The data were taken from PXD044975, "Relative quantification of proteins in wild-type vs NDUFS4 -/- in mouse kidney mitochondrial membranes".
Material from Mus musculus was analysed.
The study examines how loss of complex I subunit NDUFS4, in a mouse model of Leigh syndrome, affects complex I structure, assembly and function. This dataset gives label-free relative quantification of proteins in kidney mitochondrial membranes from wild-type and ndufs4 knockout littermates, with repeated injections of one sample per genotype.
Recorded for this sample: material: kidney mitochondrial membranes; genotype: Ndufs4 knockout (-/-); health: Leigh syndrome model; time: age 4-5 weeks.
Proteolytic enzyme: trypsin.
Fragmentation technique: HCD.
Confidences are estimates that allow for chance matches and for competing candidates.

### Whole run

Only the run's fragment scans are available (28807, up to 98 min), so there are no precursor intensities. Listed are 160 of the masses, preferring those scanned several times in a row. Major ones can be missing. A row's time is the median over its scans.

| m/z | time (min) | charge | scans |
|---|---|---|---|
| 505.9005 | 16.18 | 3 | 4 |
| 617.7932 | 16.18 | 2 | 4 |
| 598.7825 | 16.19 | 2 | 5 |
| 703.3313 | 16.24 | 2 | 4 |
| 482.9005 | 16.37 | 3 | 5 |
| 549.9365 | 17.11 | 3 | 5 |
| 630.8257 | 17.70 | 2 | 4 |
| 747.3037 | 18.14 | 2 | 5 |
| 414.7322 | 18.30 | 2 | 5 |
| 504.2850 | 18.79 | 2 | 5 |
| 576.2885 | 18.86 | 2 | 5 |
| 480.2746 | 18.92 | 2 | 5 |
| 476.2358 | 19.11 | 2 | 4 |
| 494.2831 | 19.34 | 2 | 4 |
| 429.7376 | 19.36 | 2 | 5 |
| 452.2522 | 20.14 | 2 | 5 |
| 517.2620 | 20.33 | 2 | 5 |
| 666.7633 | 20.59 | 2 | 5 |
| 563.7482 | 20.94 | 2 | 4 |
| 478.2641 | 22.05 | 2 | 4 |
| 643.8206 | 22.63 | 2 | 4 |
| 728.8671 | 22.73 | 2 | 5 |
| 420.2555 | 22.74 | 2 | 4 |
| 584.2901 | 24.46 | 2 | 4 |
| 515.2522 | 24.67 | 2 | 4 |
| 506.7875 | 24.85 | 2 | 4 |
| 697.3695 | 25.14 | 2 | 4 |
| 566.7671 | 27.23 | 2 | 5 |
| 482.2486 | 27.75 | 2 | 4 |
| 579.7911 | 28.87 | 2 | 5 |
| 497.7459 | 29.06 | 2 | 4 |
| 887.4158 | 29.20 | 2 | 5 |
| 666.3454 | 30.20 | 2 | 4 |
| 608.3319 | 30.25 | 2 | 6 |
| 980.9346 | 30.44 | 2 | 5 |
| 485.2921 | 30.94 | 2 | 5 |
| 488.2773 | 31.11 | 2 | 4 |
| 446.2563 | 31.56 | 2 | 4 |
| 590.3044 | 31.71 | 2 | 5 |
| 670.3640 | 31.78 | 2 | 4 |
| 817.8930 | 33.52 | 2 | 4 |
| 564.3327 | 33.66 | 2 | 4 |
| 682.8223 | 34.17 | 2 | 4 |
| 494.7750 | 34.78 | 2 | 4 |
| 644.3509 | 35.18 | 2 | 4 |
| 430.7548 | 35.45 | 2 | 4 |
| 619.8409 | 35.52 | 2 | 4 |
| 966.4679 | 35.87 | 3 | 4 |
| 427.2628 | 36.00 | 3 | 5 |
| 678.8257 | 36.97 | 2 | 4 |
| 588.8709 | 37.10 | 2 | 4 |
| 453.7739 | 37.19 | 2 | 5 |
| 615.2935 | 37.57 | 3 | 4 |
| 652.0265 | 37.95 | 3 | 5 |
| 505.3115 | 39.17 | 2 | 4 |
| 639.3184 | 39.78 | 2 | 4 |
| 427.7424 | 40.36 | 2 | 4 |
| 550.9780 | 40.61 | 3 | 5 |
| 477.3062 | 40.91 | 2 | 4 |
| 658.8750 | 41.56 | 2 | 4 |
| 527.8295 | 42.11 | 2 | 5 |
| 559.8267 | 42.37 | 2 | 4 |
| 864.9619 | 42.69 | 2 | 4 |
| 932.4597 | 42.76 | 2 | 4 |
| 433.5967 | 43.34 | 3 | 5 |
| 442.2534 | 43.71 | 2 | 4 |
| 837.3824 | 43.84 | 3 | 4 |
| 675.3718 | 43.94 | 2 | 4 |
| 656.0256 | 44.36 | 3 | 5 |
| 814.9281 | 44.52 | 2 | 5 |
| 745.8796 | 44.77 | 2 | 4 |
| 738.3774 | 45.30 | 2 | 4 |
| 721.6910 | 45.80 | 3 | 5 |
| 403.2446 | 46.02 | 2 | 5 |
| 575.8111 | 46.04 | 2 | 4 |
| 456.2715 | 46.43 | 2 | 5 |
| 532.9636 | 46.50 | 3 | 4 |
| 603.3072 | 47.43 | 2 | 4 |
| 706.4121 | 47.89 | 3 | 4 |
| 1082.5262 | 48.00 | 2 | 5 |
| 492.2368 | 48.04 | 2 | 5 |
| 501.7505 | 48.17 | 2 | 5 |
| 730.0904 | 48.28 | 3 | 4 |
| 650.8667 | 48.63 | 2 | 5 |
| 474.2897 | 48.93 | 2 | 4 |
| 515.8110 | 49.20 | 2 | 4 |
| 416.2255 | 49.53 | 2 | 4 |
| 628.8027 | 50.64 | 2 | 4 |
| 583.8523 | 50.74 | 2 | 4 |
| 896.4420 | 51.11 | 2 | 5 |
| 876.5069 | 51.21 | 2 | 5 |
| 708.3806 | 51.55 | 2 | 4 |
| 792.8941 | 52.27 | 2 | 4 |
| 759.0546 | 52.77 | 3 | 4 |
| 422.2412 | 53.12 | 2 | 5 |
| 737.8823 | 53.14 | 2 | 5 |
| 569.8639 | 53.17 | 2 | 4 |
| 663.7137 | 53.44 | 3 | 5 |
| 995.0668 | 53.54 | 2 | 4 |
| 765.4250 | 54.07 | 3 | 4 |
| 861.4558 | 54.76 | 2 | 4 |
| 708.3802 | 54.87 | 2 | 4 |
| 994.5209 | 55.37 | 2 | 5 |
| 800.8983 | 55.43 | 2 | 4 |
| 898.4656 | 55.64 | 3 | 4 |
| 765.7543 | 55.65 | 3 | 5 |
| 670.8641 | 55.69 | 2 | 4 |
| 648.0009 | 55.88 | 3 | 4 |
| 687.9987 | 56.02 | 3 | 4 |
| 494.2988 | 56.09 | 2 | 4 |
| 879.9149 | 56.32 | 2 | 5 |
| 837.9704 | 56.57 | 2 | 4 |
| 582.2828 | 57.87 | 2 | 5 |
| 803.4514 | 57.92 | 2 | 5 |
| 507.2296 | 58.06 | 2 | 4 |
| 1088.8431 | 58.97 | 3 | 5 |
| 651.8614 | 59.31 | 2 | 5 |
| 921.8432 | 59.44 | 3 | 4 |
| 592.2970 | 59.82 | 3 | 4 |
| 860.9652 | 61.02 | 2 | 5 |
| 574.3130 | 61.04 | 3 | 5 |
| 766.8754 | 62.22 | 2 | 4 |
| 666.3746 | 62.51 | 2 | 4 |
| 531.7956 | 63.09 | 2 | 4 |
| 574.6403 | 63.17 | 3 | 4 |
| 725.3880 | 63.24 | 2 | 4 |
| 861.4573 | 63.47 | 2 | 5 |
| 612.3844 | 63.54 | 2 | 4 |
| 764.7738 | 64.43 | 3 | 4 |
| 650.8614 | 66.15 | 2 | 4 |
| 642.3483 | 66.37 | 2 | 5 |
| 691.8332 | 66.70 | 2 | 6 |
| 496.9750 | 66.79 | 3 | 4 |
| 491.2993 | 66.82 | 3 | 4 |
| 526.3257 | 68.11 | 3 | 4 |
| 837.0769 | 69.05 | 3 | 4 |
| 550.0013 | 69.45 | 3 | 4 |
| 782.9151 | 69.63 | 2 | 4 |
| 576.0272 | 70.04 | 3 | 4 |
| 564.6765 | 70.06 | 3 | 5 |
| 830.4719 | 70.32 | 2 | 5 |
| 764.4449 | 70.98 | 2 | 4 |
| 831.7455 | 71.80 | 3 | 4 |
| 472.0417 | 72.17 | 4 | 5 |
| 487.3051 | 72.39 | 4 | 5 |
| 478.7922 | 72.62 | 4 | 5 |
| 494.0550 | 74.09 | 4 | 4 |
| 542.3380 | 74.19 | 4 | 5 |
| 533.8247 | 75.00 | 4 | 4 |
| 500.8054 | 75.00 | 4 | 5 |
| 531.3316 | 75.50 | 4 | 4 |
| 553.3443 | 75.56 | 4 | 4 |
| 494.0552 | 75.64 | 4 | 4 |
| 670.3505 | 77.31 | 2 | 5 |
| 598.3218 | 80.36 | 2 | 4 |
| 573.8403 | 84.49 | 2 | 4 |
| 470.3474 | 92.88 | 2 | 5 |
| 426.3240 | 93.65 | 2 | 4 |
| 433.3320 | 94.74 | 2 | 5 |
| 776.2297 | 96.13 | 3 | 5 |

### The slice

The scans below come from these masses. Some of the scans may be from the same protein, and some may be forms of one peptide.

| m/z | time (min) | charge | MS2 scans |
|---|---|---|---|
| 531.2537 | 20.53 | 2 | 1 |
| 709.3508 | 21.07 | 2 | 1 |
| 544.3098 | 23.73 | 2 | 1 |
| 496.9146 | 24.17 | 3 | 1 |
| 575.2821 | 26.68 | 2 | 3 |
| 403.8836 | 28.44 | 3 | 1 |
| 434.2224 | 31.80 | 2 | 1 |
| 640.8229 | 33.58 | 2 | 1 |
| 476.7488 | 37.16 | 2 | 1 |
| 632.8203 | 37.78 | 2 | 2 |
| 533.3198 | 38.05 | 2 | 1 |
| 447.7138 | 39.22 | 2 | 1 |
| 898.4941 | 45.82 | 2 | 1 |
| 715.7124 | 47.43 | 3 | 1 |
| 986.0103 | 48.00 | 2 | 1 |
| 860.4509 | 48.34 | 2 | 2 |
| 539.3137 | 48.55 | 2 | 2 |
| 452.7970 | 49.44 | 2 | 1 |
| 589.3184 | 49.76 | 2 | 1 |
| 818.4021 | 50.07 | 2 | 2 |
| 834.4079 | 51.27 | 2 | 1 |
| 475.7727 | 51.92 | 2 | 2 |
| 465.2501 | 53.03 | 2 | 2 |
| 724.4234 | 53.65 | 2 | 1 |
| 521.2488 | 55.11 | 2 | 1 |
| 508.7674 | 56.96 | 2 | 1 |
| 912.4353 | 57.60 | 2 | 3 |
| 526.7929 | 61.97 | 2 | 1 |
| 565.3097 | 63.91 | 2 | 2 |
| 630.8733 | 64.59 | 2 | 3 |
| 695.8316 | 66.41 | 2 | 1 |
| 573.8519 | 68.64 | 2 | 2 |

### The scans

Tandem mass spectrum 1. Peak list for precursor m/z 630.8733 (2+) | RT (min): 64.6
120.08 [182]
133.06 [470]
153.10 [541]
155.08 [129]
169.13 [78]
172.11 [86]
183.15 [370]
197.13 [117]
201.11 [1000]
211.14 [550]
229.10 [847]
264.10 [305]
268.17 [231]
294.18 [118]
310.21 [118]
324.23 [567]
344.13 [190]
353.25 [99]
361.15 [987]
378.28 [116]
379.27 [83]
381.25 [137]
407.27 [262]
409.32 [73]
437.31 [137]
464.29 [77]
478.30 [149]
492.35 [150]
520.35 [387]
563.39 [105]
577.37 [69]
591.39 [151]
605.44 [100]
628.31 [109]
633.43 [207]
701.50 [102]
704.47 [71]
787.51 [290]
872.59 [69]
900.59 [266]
Peptide matches: {"IPVPILPGLPMN": 0.99}
Ion assignments: 133.06 -> y1 | 155.08 -> PG internal | 169.13 -> PV-CO internal | 183.15 -> a2 | 197.13 -> PV internal | 201.11 -> PM-CO internal | 211.14 -> b2 | 229.10 -> PM internal | 264.10 -> y2 | 268.17 -> LPG internal | 294.18 -> PVP internal | 310.21 -> b3 | 324.23 -> PIL internal | 344.13 -> y3-NH3 | 361.15 -> y3 | 379.27 -> a4 | 381.25 -> ILPG internal | 407.27 -> b4 | 478.30 -> PILPG internal | 492.35 -> a5 | 520.35 -> b5 | 591.39 -> PILPGL internal | 605.44 -> a6 | 628.31 -> y6 | 633.43 -> b6 | 787.51 -> b8 | 872.59 -> a9 | 900.59 -> b9

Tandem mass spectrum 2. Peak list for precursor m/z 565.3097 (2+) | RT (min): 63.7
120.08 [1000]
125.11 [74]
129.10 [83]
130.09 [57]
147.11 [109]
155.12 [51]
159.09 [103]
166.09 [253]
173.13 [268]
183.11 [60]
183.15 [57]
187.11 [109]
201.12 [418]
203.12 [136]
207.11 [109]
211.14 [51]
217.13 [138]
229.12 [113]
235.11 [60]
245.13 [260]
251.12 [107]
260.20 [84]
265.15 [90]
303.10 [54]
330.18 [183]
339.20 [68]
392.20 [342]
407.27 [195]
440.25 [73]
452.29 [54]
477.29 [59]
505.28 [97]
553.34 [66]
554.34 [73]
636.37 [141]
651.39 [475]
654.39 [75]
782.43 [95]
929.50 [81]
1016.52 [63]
Peptide matches: {"LSFMPFFLK": 0.99}
Ion assignments: 120.08 -> imm. F | 129.10 -> y1-H2O | 130.09 -> y1-NH3 | 147.11 -> y1 | 173.13 -> a2 | 183.11 -> b2-H2O | 201.12 -> b2 | 207.11 -> SF-CO internal | 217.13 -> PF-CO internal | 235.11 -> SF internal | 245.13 -> PF internal | 260.20 -> y2 | 330.18 -> b3-H2O | 392.20 -> PFF internal | 407.27 -> y3 | 505.28 -> PFFL internal | 554.34 -> y4 | 651.39 -> y5 | 782.43 -> y6 | 929.50 -> y7 | 1016.52 -> y8

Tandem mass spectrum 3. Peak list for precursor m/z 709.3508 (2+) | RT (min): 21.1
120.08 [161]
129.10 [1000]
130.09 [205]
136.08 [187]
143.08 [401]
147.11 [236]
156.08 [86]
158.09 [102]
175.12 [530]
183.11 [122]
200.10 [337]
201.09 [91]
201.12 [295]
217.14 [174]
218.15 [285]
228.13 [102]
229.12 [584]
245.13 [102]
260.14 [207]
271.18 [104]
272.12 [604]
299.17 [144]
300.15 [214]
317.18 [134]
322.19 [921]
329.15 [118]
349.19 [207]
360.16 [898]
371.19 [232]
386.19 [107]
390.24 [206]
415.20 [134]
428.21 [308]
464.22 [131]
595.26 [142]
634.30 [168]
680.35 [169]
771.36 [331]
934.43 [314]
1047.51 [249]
Peptide matches: {"AAEVLYHEDGSVK": 0.99}
Ion assignments: 129.10 -> y1-H2O | 130.09 -> y1-NH3 | 136.08 -> imm. Y | 143.08 -> b2 | 147.11 -> y1 | 272.12 -> b3 | 300.15 -> AEV internal | 371.19 -> b4 | 386.19 -> y7²⁺ | 390.24 -> y4 | 634.30 -> y6 | 771.36 -> y7 | 934.43 -> y8 | 1047.51 -> y9

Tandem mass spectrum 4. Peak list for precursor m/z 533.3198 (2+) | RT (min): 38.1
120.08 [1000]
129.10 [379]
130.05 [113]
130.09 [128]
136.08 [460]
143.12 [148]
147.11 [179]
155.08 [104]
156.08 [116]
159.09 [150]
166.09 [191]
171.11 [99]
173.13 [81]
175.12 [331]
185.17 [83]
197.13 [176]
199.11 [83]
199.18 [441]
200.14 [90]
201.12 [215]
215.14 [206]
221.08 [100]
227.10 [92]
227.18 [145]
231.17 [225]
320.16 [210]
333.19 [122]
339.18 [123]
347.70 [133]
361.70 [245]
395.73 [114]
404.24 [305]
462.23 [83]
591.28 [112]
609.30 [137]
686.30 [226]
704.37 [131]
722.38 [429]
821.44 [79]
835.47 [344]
Peptide matches: {"HKDIDILIV": 0.50, "something else": 0.50}
Ion assignments: 231.17 -> y2 | 361.70 -> b6²⁺ | 609.30 -> b5 | 704.37 -> b6-H2O | 722.38 -> b6 | 835.47 -> b7

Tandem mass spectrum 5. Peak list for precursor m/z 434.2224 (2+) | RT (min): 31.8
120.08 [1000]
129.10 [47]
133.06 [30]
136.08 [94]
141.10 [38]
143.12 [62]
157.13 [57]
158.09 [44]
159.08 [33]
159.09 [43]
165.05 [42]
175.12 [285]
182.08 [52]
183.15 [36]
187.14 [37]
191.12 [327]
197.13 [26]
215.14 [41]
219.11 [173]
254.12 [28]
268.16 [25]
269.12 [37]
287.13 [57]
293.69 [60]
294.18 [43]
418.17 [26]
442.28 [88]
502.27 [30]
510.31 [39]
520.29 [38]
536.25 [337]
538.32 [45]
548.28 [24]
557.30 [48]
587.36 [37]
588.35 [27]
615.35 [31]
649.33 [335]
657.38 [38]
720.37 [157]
Peptide matches: {"FAITMER": 0.95}
Ion assignments: 120.08 -> imm. F | 158.09 -> y1-NH3 | 175.12 -> y1 | 187.14 -> IT-CO internal | 191.12 -> a2 | 197.13 -> IT-H2O internal | 215.14 -> IT internal | 219.11 -> b2 | 287.13 -> y2-NH3 | 418.17 -> y3-NH3 | 536.25 -> y4 | 649.33 -> y5 | 720.37 -> y6

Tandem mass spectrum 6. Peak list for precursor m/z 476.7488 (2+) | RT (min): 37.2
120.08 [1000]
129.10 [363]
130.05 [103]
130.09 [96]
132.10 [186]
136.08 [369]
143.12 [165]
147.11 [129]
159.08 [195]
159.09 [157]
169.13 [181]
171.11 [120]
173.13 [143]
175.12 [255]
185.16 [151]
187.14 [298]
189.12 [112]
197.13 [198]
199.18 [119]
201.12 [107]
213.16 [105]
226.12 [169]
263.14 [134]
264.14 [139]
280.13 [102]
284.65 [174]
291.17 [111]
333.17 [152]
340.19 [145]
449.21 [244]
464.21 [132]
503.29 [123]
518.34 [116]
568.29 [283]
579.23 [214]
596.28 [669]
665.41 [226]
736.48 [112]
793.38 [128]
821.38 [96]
Peptide matches: {"YREFPQL": 0.85, "something else": 0.15}
Ion assignments: 120.08 -> imm. F | 132.10 -> y1 | 136.08 -> imm. Y | 340.19 -> y3-NH3 | 449.21 -> b3 | 568.29 -> a4 | 596.28 -> b4 | 821.38 -> b6

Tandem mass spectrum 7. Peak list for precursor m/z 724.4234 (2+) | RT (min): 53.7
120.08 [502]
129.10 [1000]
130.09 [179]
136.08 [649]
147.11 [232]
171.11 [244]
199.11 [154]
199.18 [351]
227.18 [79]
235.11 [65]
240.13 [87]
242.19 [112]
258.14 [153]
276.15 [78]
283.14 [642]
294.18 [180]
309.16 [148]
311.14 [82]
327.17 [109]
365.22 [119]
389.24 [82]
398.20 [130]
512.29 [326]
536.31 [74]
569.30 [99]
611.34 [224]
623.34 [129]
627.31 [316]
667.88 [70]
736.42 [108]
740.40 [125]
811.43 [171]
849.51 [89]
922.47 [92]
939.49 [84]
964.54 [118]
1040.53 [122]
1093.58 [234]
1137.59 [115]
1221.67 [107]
Peptide matches: {"ILKEDILSFLEK": 0.99}
Ion assignments: 120.08 -> imm. F | 129.10 -> y1-H2O | 130.09 -> y1-NH3 | 147.11 -> y1 | 199.18 -> a2 | 227.18 -> b2 | 258.14 -> y2-H2O | 276.15 -> y2 | 389.24 -> y3 | 536.31 -> y4 | 611.34 -> y10²⁺ | 623.34 -> y5 | 667.88 -> y11²⁺ | 736.42 -> y6 | 849.51 -> y7 | 964.54 -> y8 | 1093.58 -> y9 | 1221.67 -> y10

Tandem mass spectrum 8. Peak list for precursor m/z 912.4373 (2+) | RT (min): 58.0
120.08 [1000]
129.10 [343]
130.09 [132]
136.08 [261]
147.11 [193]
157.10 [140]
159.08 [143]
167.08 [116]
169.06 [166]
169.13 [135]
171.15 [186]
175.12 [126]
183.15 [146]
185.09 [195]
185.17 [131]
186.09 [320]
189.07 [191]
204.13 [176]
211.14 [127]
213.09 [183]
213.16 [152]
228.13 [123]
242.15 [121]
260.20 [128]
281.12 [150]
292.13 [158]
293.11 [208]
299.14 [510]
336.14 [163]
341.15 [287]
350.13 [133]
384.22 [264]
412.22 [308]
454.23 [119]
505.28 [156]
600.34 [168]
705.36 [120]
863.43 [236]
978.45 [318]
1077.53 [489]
Peptide matches: {"MGFPSNIVDSAAENMIK": 0.99}
Ion assignments: 120.08 -> imm. F | 129.10 -> y1-H2O | 130.09 -> y1-NH3 | 147.11 -> y1 | 189.07 -> b2 | 260.20 -> y2 | 281.12 -> PSN-H2O internal | 299.14 -> PSN internal | 336.14 -> b3 | 412.22 -> PSNI internal | 505.28 -> y4 | 705.36 -> y6 | 863.43 -> y8 | 978.45 -> y9 | 1077.53 -> y10

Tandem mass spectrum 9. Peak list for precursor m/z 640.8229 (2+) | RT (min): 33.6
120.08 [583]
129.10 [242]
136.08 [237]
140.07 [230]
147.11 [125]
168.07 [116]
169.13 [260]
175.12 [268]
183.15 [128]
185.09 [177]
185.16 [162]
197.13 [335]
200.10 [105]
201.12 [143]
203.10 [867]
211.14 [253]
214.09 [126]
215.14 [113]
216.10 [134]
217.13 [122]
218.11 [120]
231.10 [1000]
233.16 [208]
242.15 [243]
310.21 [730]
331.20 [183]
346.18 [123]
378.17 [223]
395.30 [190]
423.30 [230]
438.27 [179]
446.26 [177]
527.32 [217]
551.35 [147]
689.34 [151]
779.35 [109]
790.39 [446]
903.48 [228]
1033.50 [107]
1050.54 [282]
Peptide matches: {"TEFLTNEGLEK": 0.99}
Ion assignments: 120.08 -> imm. F | 129.10 -> y1-H2O | 147.11 -> y1 | 197.13 -> LT-H2O internal | 203.10 -> a2 | 215.14 -> LT internal | 216.10 -> TN internal | 231.10 -> b2 | 378.17 -> b3 | 446.26 -> y4 | 689.34 -> y6 | 790.39 -> y7 | 903.48 -> y8 | 1050.54 -> y9

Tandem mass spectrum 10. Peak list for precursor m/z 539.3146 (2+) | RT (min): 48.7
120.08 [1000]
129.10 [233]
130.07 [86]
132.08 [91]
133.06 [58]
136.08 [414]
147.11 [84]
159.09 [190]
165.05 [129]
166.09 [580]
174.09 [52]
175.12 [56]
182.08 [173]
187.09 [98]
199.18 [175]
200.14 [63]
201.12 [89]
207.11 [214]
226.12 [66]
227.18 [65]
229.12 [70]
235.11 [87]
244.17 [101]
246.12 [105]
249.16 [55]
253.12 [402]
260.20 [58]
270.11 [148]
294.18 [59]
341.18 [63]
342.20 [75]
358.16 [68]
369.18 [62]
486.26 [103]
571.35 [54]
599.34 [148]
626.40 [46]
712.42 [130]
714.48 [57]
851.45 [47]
Compared with scan 7, the neutral mass is about 370.22 Da lighter. Shared peaks include that scan's b2. Shifted by that mass: that scan's y4 to 166.09 (y1 here), y5 to 253.12 (y2 here), y10 to 851.45 (y7 here).
Peptide matches: {"ILKEDILSF": 0.99}
Ion assignments: 120.08 -> imm. F | 166.09 -> y1 | 199.18 -> a2 | 201.12 -> LS internal | 227.18 -> b2 | 229.12 -> DI internal | 235.11 -> y2-H2O | 253.12 -> y2 | 342.20 -> DIL internal | 358.16 -> EDI internal | 486.26 -> LKED internal | 571.35 -> a5 | 599.34 -> b5 | 712.42 -> b6 | 851.45 -> y7

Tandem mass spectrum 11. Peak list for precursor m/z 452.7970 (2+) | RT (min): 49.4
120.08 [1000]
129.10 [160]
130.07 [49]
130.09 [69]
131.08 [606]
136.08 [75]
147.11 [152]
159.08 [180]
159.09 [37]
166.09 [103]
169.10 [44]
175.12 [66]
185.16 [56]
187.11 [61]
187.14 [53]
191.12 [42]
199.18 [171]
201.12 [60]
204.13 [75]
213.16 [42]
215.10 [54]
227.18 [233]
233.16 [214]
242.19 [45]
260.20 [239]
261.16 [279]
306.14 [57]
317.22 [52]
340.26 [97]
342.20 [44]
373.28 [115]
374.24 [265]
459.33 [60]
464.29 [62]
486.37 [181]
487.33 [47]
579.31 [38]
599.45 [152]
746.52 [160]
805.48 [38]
Peptide matches: {"SAFLLILK": 0.99}
Ion assignments: 120.08 -> imm. F | 129.10 -> y1-H2O | 130.09 -> y1-NH3 | 131.08 -> a2 | 147.11 -> y1 | 159.08 -> b2 | 199.18 -> LL-CO internal | 227.18 -> LL internal | 233.16 -> FL-CO internal | 242.19 -> y2-H2O | 260.20 -> y2 | 261.16 -> FL internal | 306.14 -> b3 | 340.26 -> LLI internal | 373.28 -> y3 | 374.24 -> FLL internal | 486.37 -> y4 | 487.33 -> FLLI internal | 599.45 -> y5 | 746.52 -> y6

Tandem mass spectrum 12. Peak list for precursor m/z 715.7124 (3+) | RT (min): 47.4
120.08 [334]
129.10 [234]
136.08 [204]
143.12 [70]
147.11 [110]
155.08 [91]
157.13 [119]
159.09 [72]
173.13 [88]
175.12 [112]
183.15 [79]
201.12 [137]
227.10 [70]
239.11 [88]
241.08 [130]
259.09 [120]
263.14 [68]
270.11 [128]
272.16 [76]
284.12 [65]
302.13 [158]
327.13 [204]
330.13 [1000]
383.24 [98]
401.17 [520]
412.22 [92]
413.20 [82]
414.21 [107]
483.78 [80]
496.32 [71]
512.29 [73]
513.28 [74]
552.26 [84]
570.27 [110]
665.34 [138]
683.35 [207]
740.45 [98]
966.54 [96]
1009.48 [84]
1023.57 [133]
Peptide matches: {"HTVTMIPGDGIGPELMLHVK": 0.99}
Ion assignments: 129.10 -> y1-H2O | 147.11 -> y1 | 239.11 -> b2 | 270.11 -> PGD internal | 284.12 -> GPE internal | 327.13 -> PGDG internal | 383.24 -> y3 | 483.78 -> y8²⁺ | 496.32 -> y4 | 512.29 -> y9²⁺ | 552.26 -> b5-H2O | 570.27 -> b5 | 665.34 -> b6-H2O | 683.35 -> b6 | 740.45 -> y6 | 966.54 -> y8 | 1009.48 -> b10 | 1023.57 -> y9

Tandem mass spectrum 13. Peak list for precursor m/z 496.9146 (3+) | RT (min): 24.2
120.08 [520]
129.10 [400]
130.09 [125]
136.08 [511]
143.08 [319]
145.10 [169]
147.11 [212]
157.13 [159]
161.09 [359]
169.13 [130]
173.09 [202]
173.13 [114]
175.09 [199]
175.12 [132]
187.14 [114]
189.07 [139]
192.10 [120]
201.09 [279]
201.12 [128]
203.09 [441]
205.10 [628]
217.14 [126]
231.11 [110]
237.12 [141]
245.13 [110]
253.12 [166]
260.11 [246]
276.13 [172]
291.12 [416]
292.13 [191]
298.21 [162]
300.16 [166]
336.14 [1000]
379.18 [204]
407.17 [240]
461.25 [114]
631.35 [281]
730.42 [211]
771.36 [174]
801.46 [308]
Against scan 3, the neutral mass is about 71.03 Da heavier. Recurring here: that scan's b2, y1 and y7.
Peptide matches: {"AAAEVLYHEDGSVK": 0.60, "something else": 0.40}
Ion assignments: 129.10 -> y1-H2O | 130.09 -> y1-NH3 | 136.08 -> imm. Y | 143.08 -> b2 | 147.11 -> y1 | 771.36 -> y7

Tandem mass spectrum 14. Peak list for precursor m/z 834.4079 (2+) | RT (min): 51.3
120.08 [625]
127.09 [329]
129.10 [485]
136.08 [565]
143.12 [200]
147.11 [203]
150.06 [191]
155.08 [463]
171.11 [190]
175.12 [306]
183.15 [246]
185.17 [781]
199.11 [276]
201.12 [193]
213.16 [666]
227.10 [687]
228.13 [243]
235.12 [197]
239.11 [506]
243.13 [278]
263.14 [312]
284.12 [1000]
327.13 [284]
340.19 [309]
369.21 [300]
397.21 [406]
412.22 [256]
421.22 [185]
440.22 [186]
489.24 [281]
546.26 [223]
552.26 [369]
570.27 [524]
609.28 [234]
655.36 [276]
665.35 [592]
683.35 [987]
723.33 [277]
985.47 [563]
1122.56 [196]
Against scan 12, the neutral mass is about 477.31 Da lighter. Recurring here: that scan's b2, b5 and b6. Shifted by that mass: scan 12's y6 to 263.14 (y2 here), y8 to 489.24 (y4 here), y9 to 546.26 (y5 here).
Peptide matches: {"HTVTMIPGDGIGPELM": 0.90}
Ion assignments: 150.06 -> y1 | 228.13 -> GIG internal | 239.11 -> b2 | 263.14 -> y2 | 284.12 -> GPE internal | 327.13 -> PGDG internal | 340.19 -> PEL internal | 397.21 -> IGPE internal | 421.22 -> b4-H2O | 440.22 -> PGDGI internal | 489.24 -> y4 | 546.26 -> y5 | 552.26 -> b5-H2O | 570.27 -> b5 | 655.36 -> a6 | 665.35 -> b6-H2O | 683.35 -> b6 | 985.47 -> y10 | 1122.56 -> b11

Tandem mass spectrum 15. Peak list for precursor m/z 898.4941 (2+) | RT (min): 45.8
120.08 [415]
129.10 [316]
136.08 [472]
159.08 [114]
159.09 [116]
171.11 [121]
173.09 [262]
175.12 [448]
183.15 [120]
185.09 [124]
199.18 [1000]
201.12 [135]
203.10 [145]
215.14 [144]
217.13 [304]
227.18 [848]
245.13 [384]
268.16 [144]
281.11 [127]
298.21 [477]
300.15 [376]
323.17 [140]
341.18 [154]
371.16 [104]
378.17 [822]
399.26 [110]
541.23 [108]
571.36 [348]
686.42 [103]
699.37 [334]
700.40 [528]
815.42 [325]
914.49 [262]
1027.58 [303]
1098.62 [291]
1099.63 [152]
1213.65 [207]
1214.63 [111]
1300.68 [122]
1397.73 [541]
Peptide matches: {"LIATPSN(+0.98)ALVDEPVSIR": 0.99}
Ion assignments: 173.09 -> AT internal | 175.12 -> y1 | 185.09 -> PS internal | 199.18 -> a2 | 201.12 -> SI internal | 227.18 -> b2 | 298.21 -> b3 | 300.15 -> N(+0.98)AL internal | 371.16 -> PSN(+0.98)A internal | 399.26 -> b4 | 571.36 -> y5 | 699.37 -> y13²⁺ | 700.40 -> y6 | 815.42 -> y7 | 914.49 -> y8 | 1027.58 -> y9 | 1098.62 -> y10 | 1213.65 -> y11 | 1300.68 -> y12 | 1397.73 -> y13

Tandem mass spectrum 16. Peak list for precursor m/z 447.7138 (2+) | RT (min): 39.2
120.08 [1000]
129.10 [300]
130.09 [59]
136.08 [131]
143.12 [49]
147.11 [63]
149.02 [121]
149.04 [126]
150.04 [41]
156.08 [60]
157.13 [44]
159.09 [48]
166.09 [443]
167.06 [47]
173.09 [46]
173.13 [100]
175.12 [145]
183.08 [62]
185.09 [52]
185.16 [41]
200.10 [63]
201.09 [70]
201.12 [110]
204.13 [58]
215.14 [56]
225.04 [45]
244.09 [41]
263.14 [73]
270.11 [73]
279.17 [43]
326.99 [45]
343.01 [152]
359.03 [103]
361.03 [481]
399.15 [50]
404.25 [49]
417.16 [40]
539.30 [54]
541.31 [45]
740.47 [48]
Peptide matches: {"AQDTAELF": 0.25, "something else": 0.75}
Ion assignments: 120.08 -> imm. F | 166.09 -> y1 | 183.08 -> b2-NH3 | 200.10 -> b2 | 279.17 -> y2 | 399.15 -> b4-NH3 | 417.16 -> DTAE internal

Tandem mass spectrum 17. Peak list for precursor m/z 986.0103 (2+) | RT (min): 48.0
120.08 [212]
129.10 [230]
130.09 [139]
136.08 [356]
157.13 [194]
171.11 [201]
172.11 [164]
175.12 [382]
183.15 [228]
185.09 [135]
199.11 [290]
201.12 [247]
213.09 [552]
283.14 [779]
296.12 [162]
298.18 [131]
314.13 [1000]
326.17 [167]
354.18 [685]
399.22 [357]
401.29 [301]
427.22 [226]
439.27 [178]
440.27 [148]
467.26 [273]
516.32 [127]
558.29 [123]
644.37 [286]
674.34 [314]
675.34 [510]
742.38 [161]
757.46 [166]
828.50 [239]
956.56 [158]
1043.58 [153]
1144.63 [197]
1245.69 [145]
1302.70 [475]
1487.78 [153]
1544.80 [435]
Peptide matches: {"TPDIGGQGTTSQAIQDIIR": 0.99}
Ion assignments: 171.11 -> a2 | 175.12 -> y1 | 185.09 -> PD-CO internal | 199.11 -> b2 | 213.09 -> PD internal | 296.12 -> b3-H2O | 314.13 -> b3 | 326.17 -> PDI internal | 399.22 -> a4 | 401.29 -> y3 | 427.22 -> b4 | 516.32 -> y4 | 644.37 -> y5 | 757.46 -> y6 | 828.50 -> y7 | 956.56 -> y8 | 1043.58 -> y9 | 1144.63 -> y10 | 1245.69 -> y11 | 1302.70 -> y12 | 1487.78 -> y14 | 1544.80 -> y15

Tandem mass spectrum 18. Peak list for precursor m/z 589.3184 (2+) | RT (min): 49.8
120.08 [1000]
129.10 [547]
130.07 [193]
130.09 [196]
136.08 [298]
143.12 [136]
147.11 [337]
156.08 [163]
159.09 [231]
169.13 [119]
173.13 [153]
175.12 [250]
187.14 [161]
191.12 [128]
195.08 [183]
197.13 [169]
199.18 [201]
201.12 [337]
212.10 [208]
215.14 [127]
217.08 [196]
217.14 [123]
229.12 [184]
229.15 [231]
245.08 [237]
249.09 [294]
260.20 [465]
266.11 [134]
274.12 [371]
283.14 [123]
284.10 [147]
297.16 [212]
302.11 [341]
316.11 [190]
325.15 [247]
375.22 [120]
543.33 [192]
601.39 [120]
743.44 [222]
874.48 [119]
Peptide matches: {"NPAFM(+15.99)LLDLK": 0.99}
Ion assignments: 120.08 -> imm. F | 129.10 -> y1-H2O | 130.09 -> y1-NH3 | 147.11 -> y1 | 195.08 -> b2-NH3 | 212.10 -> b2 | 260.20 -> y2 | 266.11 -> b3-NH3 | 283.14 -> b3 | 375.22 -> y3 | 601.39 -> y5

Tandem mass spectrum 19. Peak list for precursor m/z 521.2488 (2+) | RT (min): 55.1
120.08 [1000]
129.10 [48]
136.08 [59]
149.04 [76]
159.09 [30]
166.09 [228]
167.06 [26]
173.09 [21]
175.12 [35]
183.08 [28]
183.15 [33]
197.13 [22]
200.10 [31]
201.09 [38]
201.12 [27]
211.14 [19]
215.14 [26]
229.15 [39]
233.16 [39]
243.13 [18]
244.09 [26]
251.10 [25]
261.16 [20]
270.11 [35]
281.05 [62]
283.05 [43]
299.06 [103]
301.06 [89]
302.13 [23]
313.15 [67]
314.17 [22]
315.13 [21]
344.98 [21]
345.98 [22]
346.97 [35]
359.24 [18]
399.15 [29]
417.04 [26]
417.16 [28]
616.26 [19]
Peptide matches: {"AQDTAELFF": 0.98}
Ion assignments: 120.08 -> imm. F | 166.09 -> y1 | 173.09 -> TA internal | 183.08 -> b2-NH3 | 200.10 -> b2 | 201.09 -> AE internal | 215.14 -> EL-CO internal | 233.16 -> LF-CO internal | 243.13 -> EL internal | 244.09 -> QD internal | 261.16 -> LF internal | 302.13 -> TAE internal | 313.15 -> y2 | 314.17 -> AEL internal | 315.13 -> b3 | 399.15 -> b4-NH3 | 417.16 -> DTAE internal | 616.26 -> b6

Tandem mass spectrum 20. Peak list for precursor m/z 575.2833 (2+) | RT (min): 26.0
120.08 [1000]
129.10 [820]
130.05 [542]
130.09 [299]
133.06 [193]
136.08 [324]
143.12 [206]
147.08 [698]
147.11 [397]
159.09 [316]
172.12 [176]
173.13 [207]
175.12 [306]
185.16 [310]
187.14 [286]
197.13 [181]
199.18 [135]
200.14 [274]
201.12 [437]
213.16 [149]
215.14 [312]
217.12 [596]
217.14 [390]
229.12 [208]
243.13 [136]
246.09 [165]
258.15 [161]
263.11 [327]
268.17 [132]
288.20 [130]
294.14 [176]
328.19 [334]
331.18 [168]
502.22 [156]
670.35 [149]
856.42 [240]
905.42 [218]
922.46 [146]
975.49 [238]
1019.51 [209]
Peptide matches: {"DRTEPVTGFQ": 0.40, "something else": 0.60}
Ion assignments: 120.08 -> imm. F | 130.05 -> y1-NH3 | 147.08 -> y1 | 258.15 -> VTG internal | 294.14 -> y2 | 502.22 -> b4 | 856.42 -> b8

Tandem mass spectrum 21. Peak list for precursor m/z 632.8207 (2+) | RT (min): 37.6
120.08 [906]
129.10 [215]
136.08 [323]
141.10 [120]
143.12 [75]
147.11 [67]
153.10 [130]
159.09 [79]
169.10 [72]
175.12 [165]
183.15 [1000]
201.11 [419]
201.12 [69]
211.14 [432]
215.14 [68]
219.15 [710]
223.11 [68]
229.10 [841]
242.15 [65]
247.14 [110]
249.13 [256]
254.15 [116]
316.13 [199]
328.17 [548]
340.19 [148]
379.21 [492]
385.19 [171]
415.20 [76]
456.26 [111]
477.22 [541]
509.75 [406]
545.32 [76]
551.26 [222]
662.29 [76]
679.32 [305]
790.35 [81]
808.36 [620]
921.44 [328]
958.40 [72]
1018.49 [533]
Peptide matches: {"FVPLEQGDGFR": 0.99}
Ion assignments: 120.08 -> imm. F | 175.12 -> y1 | 183.15 -> PL-CO internal | 211.14 -> PL internal | 219.15 -> a2 | 247.14 -> b2 | 340.19 -> PLE internal | 379.21 -> y3 | 509.75 -> y9²⁺ | 551.26 -> y5 | 662.29 -> y6-NH3 | 679.32 -> y6 | 790.35 -> y7-H2O | 808.36 -> y7 | 921.44 -> y8 | 1018.49 -> y9

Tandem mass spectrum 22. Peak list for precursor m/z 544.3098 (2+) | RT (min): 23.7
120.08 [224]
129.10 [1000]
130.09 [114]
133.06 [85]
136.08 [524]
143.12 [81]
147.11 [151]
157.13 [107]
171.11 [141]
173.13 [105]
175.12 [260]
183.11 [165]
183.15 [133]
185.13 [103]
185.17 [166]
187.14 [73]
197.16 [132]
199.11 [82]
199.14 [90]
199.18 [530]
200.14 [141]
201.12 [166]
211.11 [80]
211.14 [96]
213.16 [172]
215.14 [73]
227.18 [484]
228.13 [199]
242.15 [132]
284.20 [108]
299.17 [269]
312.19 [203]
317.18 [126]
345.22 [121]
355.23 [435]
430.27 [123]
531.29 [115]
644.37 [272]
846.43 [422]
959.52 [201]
Peptide matches: {"KLSDIGEGIR": 0.99}
Ion assignments: 175.12 -> y1 | 312.19 -> b3-NH3 | 345.22 -> y3 | 531.29 -> y5 | 644.37 -> y6 | 846.43 -> y8 | 959.52 -> y9

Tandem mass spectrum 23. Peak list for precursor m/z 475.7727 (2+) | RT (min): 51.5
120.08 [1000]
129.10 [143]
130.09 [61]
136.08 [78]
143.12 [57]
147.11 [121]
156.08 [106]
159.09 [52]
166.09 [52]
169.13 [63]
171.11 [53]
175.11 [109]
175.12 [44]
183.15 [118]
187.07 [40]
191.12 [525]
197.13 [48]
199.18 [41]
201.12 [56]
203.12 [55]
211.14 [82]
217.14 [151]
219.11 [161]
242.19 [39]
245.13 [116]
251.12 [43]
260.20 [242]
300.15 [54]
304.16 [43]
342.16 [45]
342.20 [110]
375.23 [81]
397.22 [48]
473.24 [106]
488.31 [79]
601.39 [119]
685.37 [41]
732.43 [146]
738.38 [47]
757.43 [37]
Compared with scan 18, this peptide measures about 227.09 Da lighter. Shared peaks include scan 18's y1, y2, y3 and y5.
Peptide matches: {"AFMLLDLK": 0.99}
Ion assignments: 120.08 -> imm. F | 129.10 -> y1-H2O | 130.09 -> y1-NH3 | 147.11 -> y1 | 191.12 -> a2 | 217.14 -> ML-CO internal | 219.11 -> b2 | 242.19 -> y2-H2O | 245.13 -> ML internal | 260.20 -> y2 | 342.20 -> LLD internal | 375.23 -> y3 | 473.24 -> MLLD internal | 488.31 -> y4 | 601.39 -> y5 | 732.43 -> y6

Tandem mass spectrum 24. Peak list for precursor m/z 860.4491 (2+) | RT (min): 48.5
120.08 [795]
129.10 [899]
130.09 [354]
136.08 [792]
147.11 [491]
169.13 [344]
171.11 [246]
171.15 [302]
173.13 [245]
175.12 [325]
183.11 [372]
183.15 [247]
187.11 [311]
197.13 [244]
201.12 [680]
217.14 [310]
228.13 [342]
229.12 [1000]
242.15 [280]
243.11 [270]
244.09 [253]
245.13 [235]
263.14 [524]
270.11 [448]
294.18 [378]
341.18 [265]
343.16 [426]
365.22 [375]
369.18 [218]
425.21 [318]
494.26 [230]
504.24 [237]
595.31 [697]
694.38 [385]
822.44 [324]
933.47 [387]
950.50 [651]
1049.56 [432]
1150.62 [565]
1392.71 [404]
Peptide matches: {"LDVGGGATVQQVTEAFK": 0.99}
Ion assignments: 120.08 -> imm. F | 129.10 -> y1-H2O | 130.09 -> y1-NH3 | 147.11 -> y1 | 201.12 -> a2 | 228.13 -> VQ internal | 229.12 -> b2 | 243.11 -> GGGA internal | 294.18 -> y2 | 365.22 -> y3 | 494.26 -> y4 | 595.31 -> y5 | 694.38 -> y6 | 822.44 -> y7 | 933.47 -> y8-NH3 | 950.50 -> y8 | 1049.56 -> y9 | 1150.62 -> y10 | 1392.71 -> y14

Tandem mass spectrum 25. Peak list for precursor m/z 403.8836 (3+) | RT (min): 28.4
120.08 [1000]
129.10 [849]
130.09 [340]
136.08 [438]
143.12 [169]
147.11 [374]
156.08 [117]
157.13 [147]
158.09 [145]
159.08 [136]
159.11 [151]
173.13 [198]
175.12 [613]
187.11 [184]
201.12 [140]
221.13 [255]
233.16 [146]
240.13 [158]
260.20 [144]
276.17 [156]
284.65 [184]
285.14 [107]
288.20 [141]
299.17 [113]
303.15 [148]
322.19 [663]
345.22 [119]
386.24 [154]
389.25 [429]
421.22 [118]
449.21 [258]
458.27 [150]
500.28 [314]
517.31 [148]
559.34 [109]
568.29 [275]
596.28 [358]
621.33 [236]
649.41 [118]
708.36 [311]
Relative to scan 6, this peptide measures about 257.15 Da heavier. Recurring here: that scan's b3 and b4. Shifted by that mass: scan 6's y1 to 389.25 (y3 here).
Peptide matches: {"YREFPQLTR": 0.99}
Ion assignments: 120.08 -> imm. F | 136.08 -> imm. Y | 158.09 -> y1-NH3 | 175.12 -> y1 | 276.17 -> y2 | 299.17 -> y5-NH3²⁺ | 303.15 -> b2-NH3 | 389.25 -> y3 | 421.22 -> a3 | 449.21 -> b3 | 500.28 -> y4-NH3 | 517.31 -> y4 | 568.29 -> a4 | 596.28 -> b4

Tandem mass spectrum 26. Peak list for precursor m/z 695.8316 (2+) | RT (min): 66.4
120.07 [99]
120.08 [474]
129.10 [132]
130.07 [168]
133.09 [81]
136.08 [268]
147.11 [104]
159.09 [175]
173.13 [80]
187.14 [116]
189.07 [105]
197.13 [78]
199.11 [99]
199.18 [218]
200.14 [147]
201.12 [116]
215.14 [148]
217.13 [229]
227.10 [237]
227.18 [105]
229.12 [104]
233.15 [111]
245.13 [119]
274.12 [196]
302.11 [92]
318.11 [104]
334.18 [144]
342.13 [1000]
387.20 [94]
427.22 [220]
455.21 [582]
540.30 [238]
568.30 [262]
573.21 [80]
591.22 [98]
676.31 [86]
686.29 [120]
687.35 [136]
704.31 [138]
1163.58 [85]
Peptide matches: {"MGESWIPEDLLT": 0.99}
Ion assignments: 120.07 -> y1 | 159.09 -> imm. W | 189.07 -> b2 | 215.14 -> y2-H2O | 233.15 -> y2 | 318.11 -> b3 | 573.21 -> b5-H2O | 591.22 -> b5 | 676.31 -> a6 | 686.29 -> b6-H2O | 687.35 -> y6 | 704.31 -> b6

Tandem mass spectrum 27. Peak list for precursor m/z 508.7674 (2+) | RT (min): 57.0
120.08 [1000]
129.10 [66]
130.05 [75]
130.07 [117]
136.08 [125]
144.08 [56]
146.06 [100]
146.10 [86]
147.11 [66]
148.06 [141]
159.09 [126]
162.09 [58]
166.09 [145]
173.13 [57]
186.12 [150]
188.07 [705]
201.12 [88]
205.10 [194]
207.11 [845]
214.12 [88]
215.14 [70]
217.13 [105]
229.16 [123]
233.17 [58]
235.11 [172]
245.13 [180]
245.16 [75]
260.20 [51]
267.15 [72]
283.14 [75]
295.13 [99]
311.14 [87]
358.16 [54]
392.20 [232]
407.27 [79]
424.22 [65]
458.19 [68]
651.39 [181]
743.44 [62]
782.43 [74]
Against scan 2, the neutral mass is about 113.08 Da lighter. Shared peaks include scan 2's y1, y2, y3, y5 and y6.
Peptide matches: {"SFMPFFLK": 0.75, "something else": 0.25}
Ion assignments: 120.08 -> imm. F | 129.10 -> y1-H2O | 147.11 -> y1 | 207.11 -> a2 | 235.11 -> b2 | 260.20 -> y2 | 392.20 -> PFF internal | 407.27 -> y3 | 651.39 -> y5 | 782.43 -> y6

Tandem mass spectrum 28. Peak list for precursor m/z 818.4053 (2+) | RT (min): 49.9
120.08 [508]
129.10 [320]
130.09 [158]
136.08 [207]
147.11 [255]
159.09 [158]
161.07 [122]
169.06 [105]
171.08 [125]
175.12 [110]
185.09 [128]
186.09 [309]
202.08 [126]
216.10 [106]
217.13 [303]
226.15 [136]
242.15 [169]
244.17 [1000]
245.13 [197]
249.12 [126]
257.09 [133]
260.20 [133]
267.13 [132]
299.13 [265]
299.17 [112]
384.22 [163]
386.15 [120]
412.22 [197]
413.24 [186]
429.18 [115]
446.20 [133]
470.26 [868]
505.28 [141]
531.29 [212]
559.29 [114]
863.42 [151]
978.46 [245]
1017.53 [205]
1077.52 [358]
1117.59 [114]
Against scan 8, this peptide measures about 188.06 Da lighter. The peaks in common include scan 8's y1, y2, y4, y8, y9 and y10.
Peptide matches: {"FPSNIVDSAAENMIK": 0.99}
Ion assignments: 120.08 -> imm. F | 129.10 -> y1-H2O | 130.09 -> y1-NH3 | 147.11 -> y1 | 217.13 -> a2 | 245.13 -> b2 | 260.20 -> y2 | 299.13 -> PSN internal | 412.22 -> PSNI internal | 429.18 -> b4-NH3 | 446.20 -> b4 | 505.28 -> y4 | 531.29 -> a5 | 559.29 -> b5 | 863.42 -> y8 | 978.46 -> y9 | 1077.52 -> y10

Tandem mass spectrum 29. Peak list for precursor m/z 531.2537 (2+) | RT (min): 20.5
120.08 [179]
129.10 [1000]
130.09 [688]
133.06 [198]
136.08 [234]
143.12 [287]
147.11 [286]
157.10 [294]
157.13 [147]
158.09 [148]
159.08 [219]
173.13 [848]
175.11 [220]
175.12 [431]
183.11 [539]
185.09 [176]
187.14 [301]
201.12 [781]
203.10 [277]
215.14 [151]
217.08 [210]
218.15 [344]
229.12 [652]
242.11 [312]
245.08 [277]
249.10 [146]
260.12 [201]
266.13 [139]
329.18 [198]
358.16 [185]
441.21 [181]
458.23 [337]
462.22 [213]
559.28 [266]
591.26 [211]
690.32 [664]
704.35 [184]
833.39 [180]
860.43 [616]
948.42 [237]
Peptide matches: {"LDELEDEAK": 0.99}
Ion assignments: 129.10 -> y1-H2O | 130.09 -> y1-NH3 | 147.11 -> y1 | 201.12 -> a2 | 218.15 -> y2 | 229.12 -> b2 | 329.18 -> y3-H2O | 358.16 -> b3 | 462.22 -> y4 | 591.26 -> y5 | 704.35 -> y6 | 833.39 -> y7 | 948.42 -> y8

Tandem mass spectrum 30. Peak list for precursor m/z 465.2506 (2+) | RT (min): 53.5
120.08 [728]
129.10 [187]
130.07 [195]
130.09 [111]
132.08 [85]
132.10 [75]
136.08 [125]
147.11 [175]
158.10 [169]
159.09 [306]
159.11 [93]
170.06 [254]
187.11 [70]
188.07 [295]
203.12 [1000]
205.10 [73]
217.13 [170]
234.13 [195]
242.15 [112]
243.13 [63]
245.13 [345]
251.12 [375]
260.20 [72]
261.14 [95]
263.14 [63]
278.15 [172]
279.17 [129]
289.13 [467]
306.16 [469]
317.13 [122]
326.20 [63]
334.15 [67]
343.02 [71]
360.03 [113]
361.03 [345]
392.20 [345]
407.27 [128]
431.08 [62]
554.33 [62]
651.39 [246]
Relative to scan 2, the neutral mass is about 200.12 Da lighter. Recurring here: scan 2's y1, y2, y3, y4 and y5.
Peptide matches: {"FMPFFLK": 0.95}
Ion assignments: 120.08 -> imm. F | 129.10 -> y1-H2O | 130.09 -> y1-NH3 | 147.11 -> y1 | 251.12 -> a2 | 260.20 -> y2 | 326.20 -> y5²⁺ | 392.20 -> PFF internal | 407.27 -> y3 | 554.33 -> y4 | 651.39 -> y5

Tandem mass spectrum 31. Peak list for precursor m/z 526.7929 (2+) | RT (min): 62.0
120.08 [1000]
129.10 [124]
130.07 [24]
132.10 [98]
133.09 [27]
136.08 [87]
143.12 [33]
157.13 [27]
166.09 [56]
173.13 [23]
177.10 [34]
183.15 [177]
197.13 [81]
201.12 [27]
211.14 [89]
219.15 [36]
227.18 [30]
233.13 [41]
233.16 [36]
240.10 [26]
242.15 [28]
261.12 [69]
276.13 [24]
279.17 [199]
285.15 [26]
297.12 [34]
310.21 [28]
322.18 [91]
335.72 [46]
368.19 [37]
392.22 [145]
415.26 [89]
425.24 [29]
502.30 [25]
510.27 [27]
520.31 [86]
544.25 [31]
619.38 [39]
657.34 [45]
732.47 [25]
Peptide matches: {"FAGGTAGLVFL": 0.70, "something else": 0.30}
Ion assignments: 120.08 -> imm. F | 132.10 -> y1 | 242.15 -> AGL internal | 276.13 -> b3 | 279.17 -> y2 | 544.25 -> b7-H2O | 619.38 -> y6 | 657.34 -> b8-H2O

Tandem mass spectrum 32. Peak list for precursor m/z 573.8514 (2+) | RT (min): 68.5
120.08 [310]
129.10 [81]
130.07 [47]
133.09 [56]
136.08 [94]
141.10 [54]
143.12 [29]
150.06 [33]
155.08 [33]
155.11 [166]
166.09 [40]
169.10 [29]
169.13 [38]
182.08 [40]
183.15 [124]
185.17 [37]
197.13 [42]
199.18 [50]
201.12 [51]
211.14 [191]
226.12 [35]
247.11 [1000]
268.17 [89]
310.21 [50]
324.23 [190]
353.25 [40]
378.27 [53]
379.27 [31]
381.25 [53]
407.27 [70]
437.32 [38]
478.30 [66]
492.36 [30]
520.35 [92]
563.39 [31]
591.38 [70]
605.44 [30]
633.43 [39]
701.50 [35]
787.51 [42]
Relative to scan 1, the neutral mass is about 114.04 Da lighter. Recurring here: scan 1's b2, b3, b4, b5, b6 and b8. Moved by the same mass: that scan's y2 to 150.06 (y1 here), y3 to 247.11 (y2 here).
Peptide matches: {"IPVPILPGLPM": 0.99}
Ion assignments: 150.06 -> y1 | 155.08 -> PG internal | 169.13 -> PV-CO internal | 183.15 -> a2 | 197.13 -> PV internal | 211.14 -> b2 | 247.11 -> y2 | 268.17 -> LPG internal | 310.21 -> b3 | 324.23 -> PIL internal | 379.27 -> a4 | 381.25 -> ILPG internal | 407.27 -> b4 | 478.30 -> PILPG internal | 520.35 -> b5 | 591.38 -> PILPGL internal | 605.44 -> a6 | 633.43 -> b6 | 787.51 -> b8

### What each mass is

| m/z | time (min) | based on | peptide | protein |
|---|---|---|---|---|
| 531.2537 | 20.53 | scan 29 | LDELEDEAK | Coa3 |
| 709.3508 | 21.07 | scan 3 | AAEVLYHEDGSVK | Etfdh |
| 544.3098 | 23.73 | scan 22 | KLSDIGEGIR | Dbt |
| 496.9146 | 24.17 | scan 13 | AAAEVLYHEDGSVK (uncertain) | Etfdh, if the peptide is right |
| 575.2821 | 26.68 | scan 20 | DRTEPVTGFQ (only a guess) | Dbt, if the peptide is right |
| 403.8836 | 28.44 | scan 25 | YREFPQLTR | Ndufb2 |
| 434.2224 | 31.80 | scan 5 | FAITMER | Sucla2 |
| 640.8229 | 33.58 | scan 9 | TEFLTNEGLEK | Mpst |
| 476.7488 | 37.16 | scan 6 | YREFPQL | Ndufb2 |
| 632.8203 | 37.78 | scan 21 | FVPLEQGDGFR | Etfdh |
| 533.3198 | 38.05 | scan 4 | HKDIDILIV (uncertain) | Idh3g, if the peptide is right |
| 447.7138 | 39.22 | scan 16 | AQDTAELF (only a guess) | Acadl, if the peptide is right |
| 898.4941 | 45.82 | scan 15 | LIATPSN(+0.98)ALVDEPVSIR | Acnat1 (or a close relative) |
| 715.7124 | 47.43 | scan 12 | HTVTMIPGDGIGPELMLHVK | Idh3g |
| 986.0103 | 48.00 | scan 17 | TPDIGGQGTTSQAIQDIIR | Idh3g |
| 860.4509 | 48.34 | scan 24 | LDVGGGATVQQVTEAFK | Sucla2 |
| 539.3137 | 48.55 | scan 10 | ILKEDILSF | Dbt |
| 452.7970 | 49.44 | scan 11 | SAFLLILK | Man2a1 |
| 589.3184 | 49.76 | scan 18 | NPAFM(+15.99)LLDLK | Dbt |
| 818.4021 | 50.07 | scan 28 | FPSNIVDSAAENMIK | Sucla2 |
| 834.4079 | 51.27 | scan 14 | HTVTMIPGDGIGPELM | Idh3g |
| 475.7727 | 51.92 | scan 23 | AFMLLDLK | Dbt |
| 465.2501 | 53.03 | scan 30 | FMPFFLK | Dbt |
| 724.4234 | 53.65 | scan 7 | ILKEDILSFLEK | Dbt |
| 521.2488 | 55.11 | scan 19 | AQDTAELFF | Acadl |
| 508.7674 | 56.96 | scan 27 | SFMPFFLK (uncertain) | Dbt, if the peptide is right |
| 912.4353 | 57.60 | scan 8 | MGFPSNIVDSAAENMIK | Sucla2 |
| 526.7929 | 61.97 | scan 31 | FAGGTAGLVFL (uncertain) | Cox15, if the peptide is right |
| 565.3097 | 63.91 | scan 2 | LSFMPFFLK | Dbt |
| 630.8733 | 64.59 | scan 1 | IPVPILPGLPMN | Etfdh |
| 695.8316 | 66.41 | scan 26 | MGESWIPEDLLT | Cox15 |
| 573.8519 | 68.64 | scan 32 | IPVPILPGLPM | Etfdh |

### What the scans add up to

- Scans 1, 3, 21 and 32: 4 peptides of Electron transfer flavoprotein-ubiquinone oxidoreductase, mitochondrial (Etfdh, Q921G7). These scans cover residues 155-166, 199-211 and 567-577 of its 616 residues. Scan 13 may belong here too.
- Scans 2, 7, 10, 18, 22, 23 and 30: 7 peptides of Lipoamide acyltransferase component of branched-chain alpha-keto acid dehydrogenase complex, mitochondrial (Dbt, P53395). These scans cover residues 68-77, 200-211, 305-313 and 473-482 of its 482 residues. Scans 20 and 27 may belong here too.
- Scans 5, 8, 24 and 28: 4 peptides of Succinate--CoA ligase [ADP-forming] subunit beta, mitochondrial (Sucla2, Q9Z2I9). These scans cover residues 169-175, 226-242 and 346-362 of its 463 residues.
- Scans 6 and 25: 2 peptides of NADH dehydrogenase [ubiquinone] 1 beta subcomplex subunit 2, mitochondrial (Ndufb2, Q9CPU2). These scans cover residues 44-52 of its 105 residues.
- Scans 12, 14 and 17: 3 peptides of Isocitrate dehydrogenase [NAD] subunit gamma 1, mitochondrial (Idh3g, P70404). These scans cover residues 55-74 and 363-381 of its 393 residues. Scan 4 may belong here too.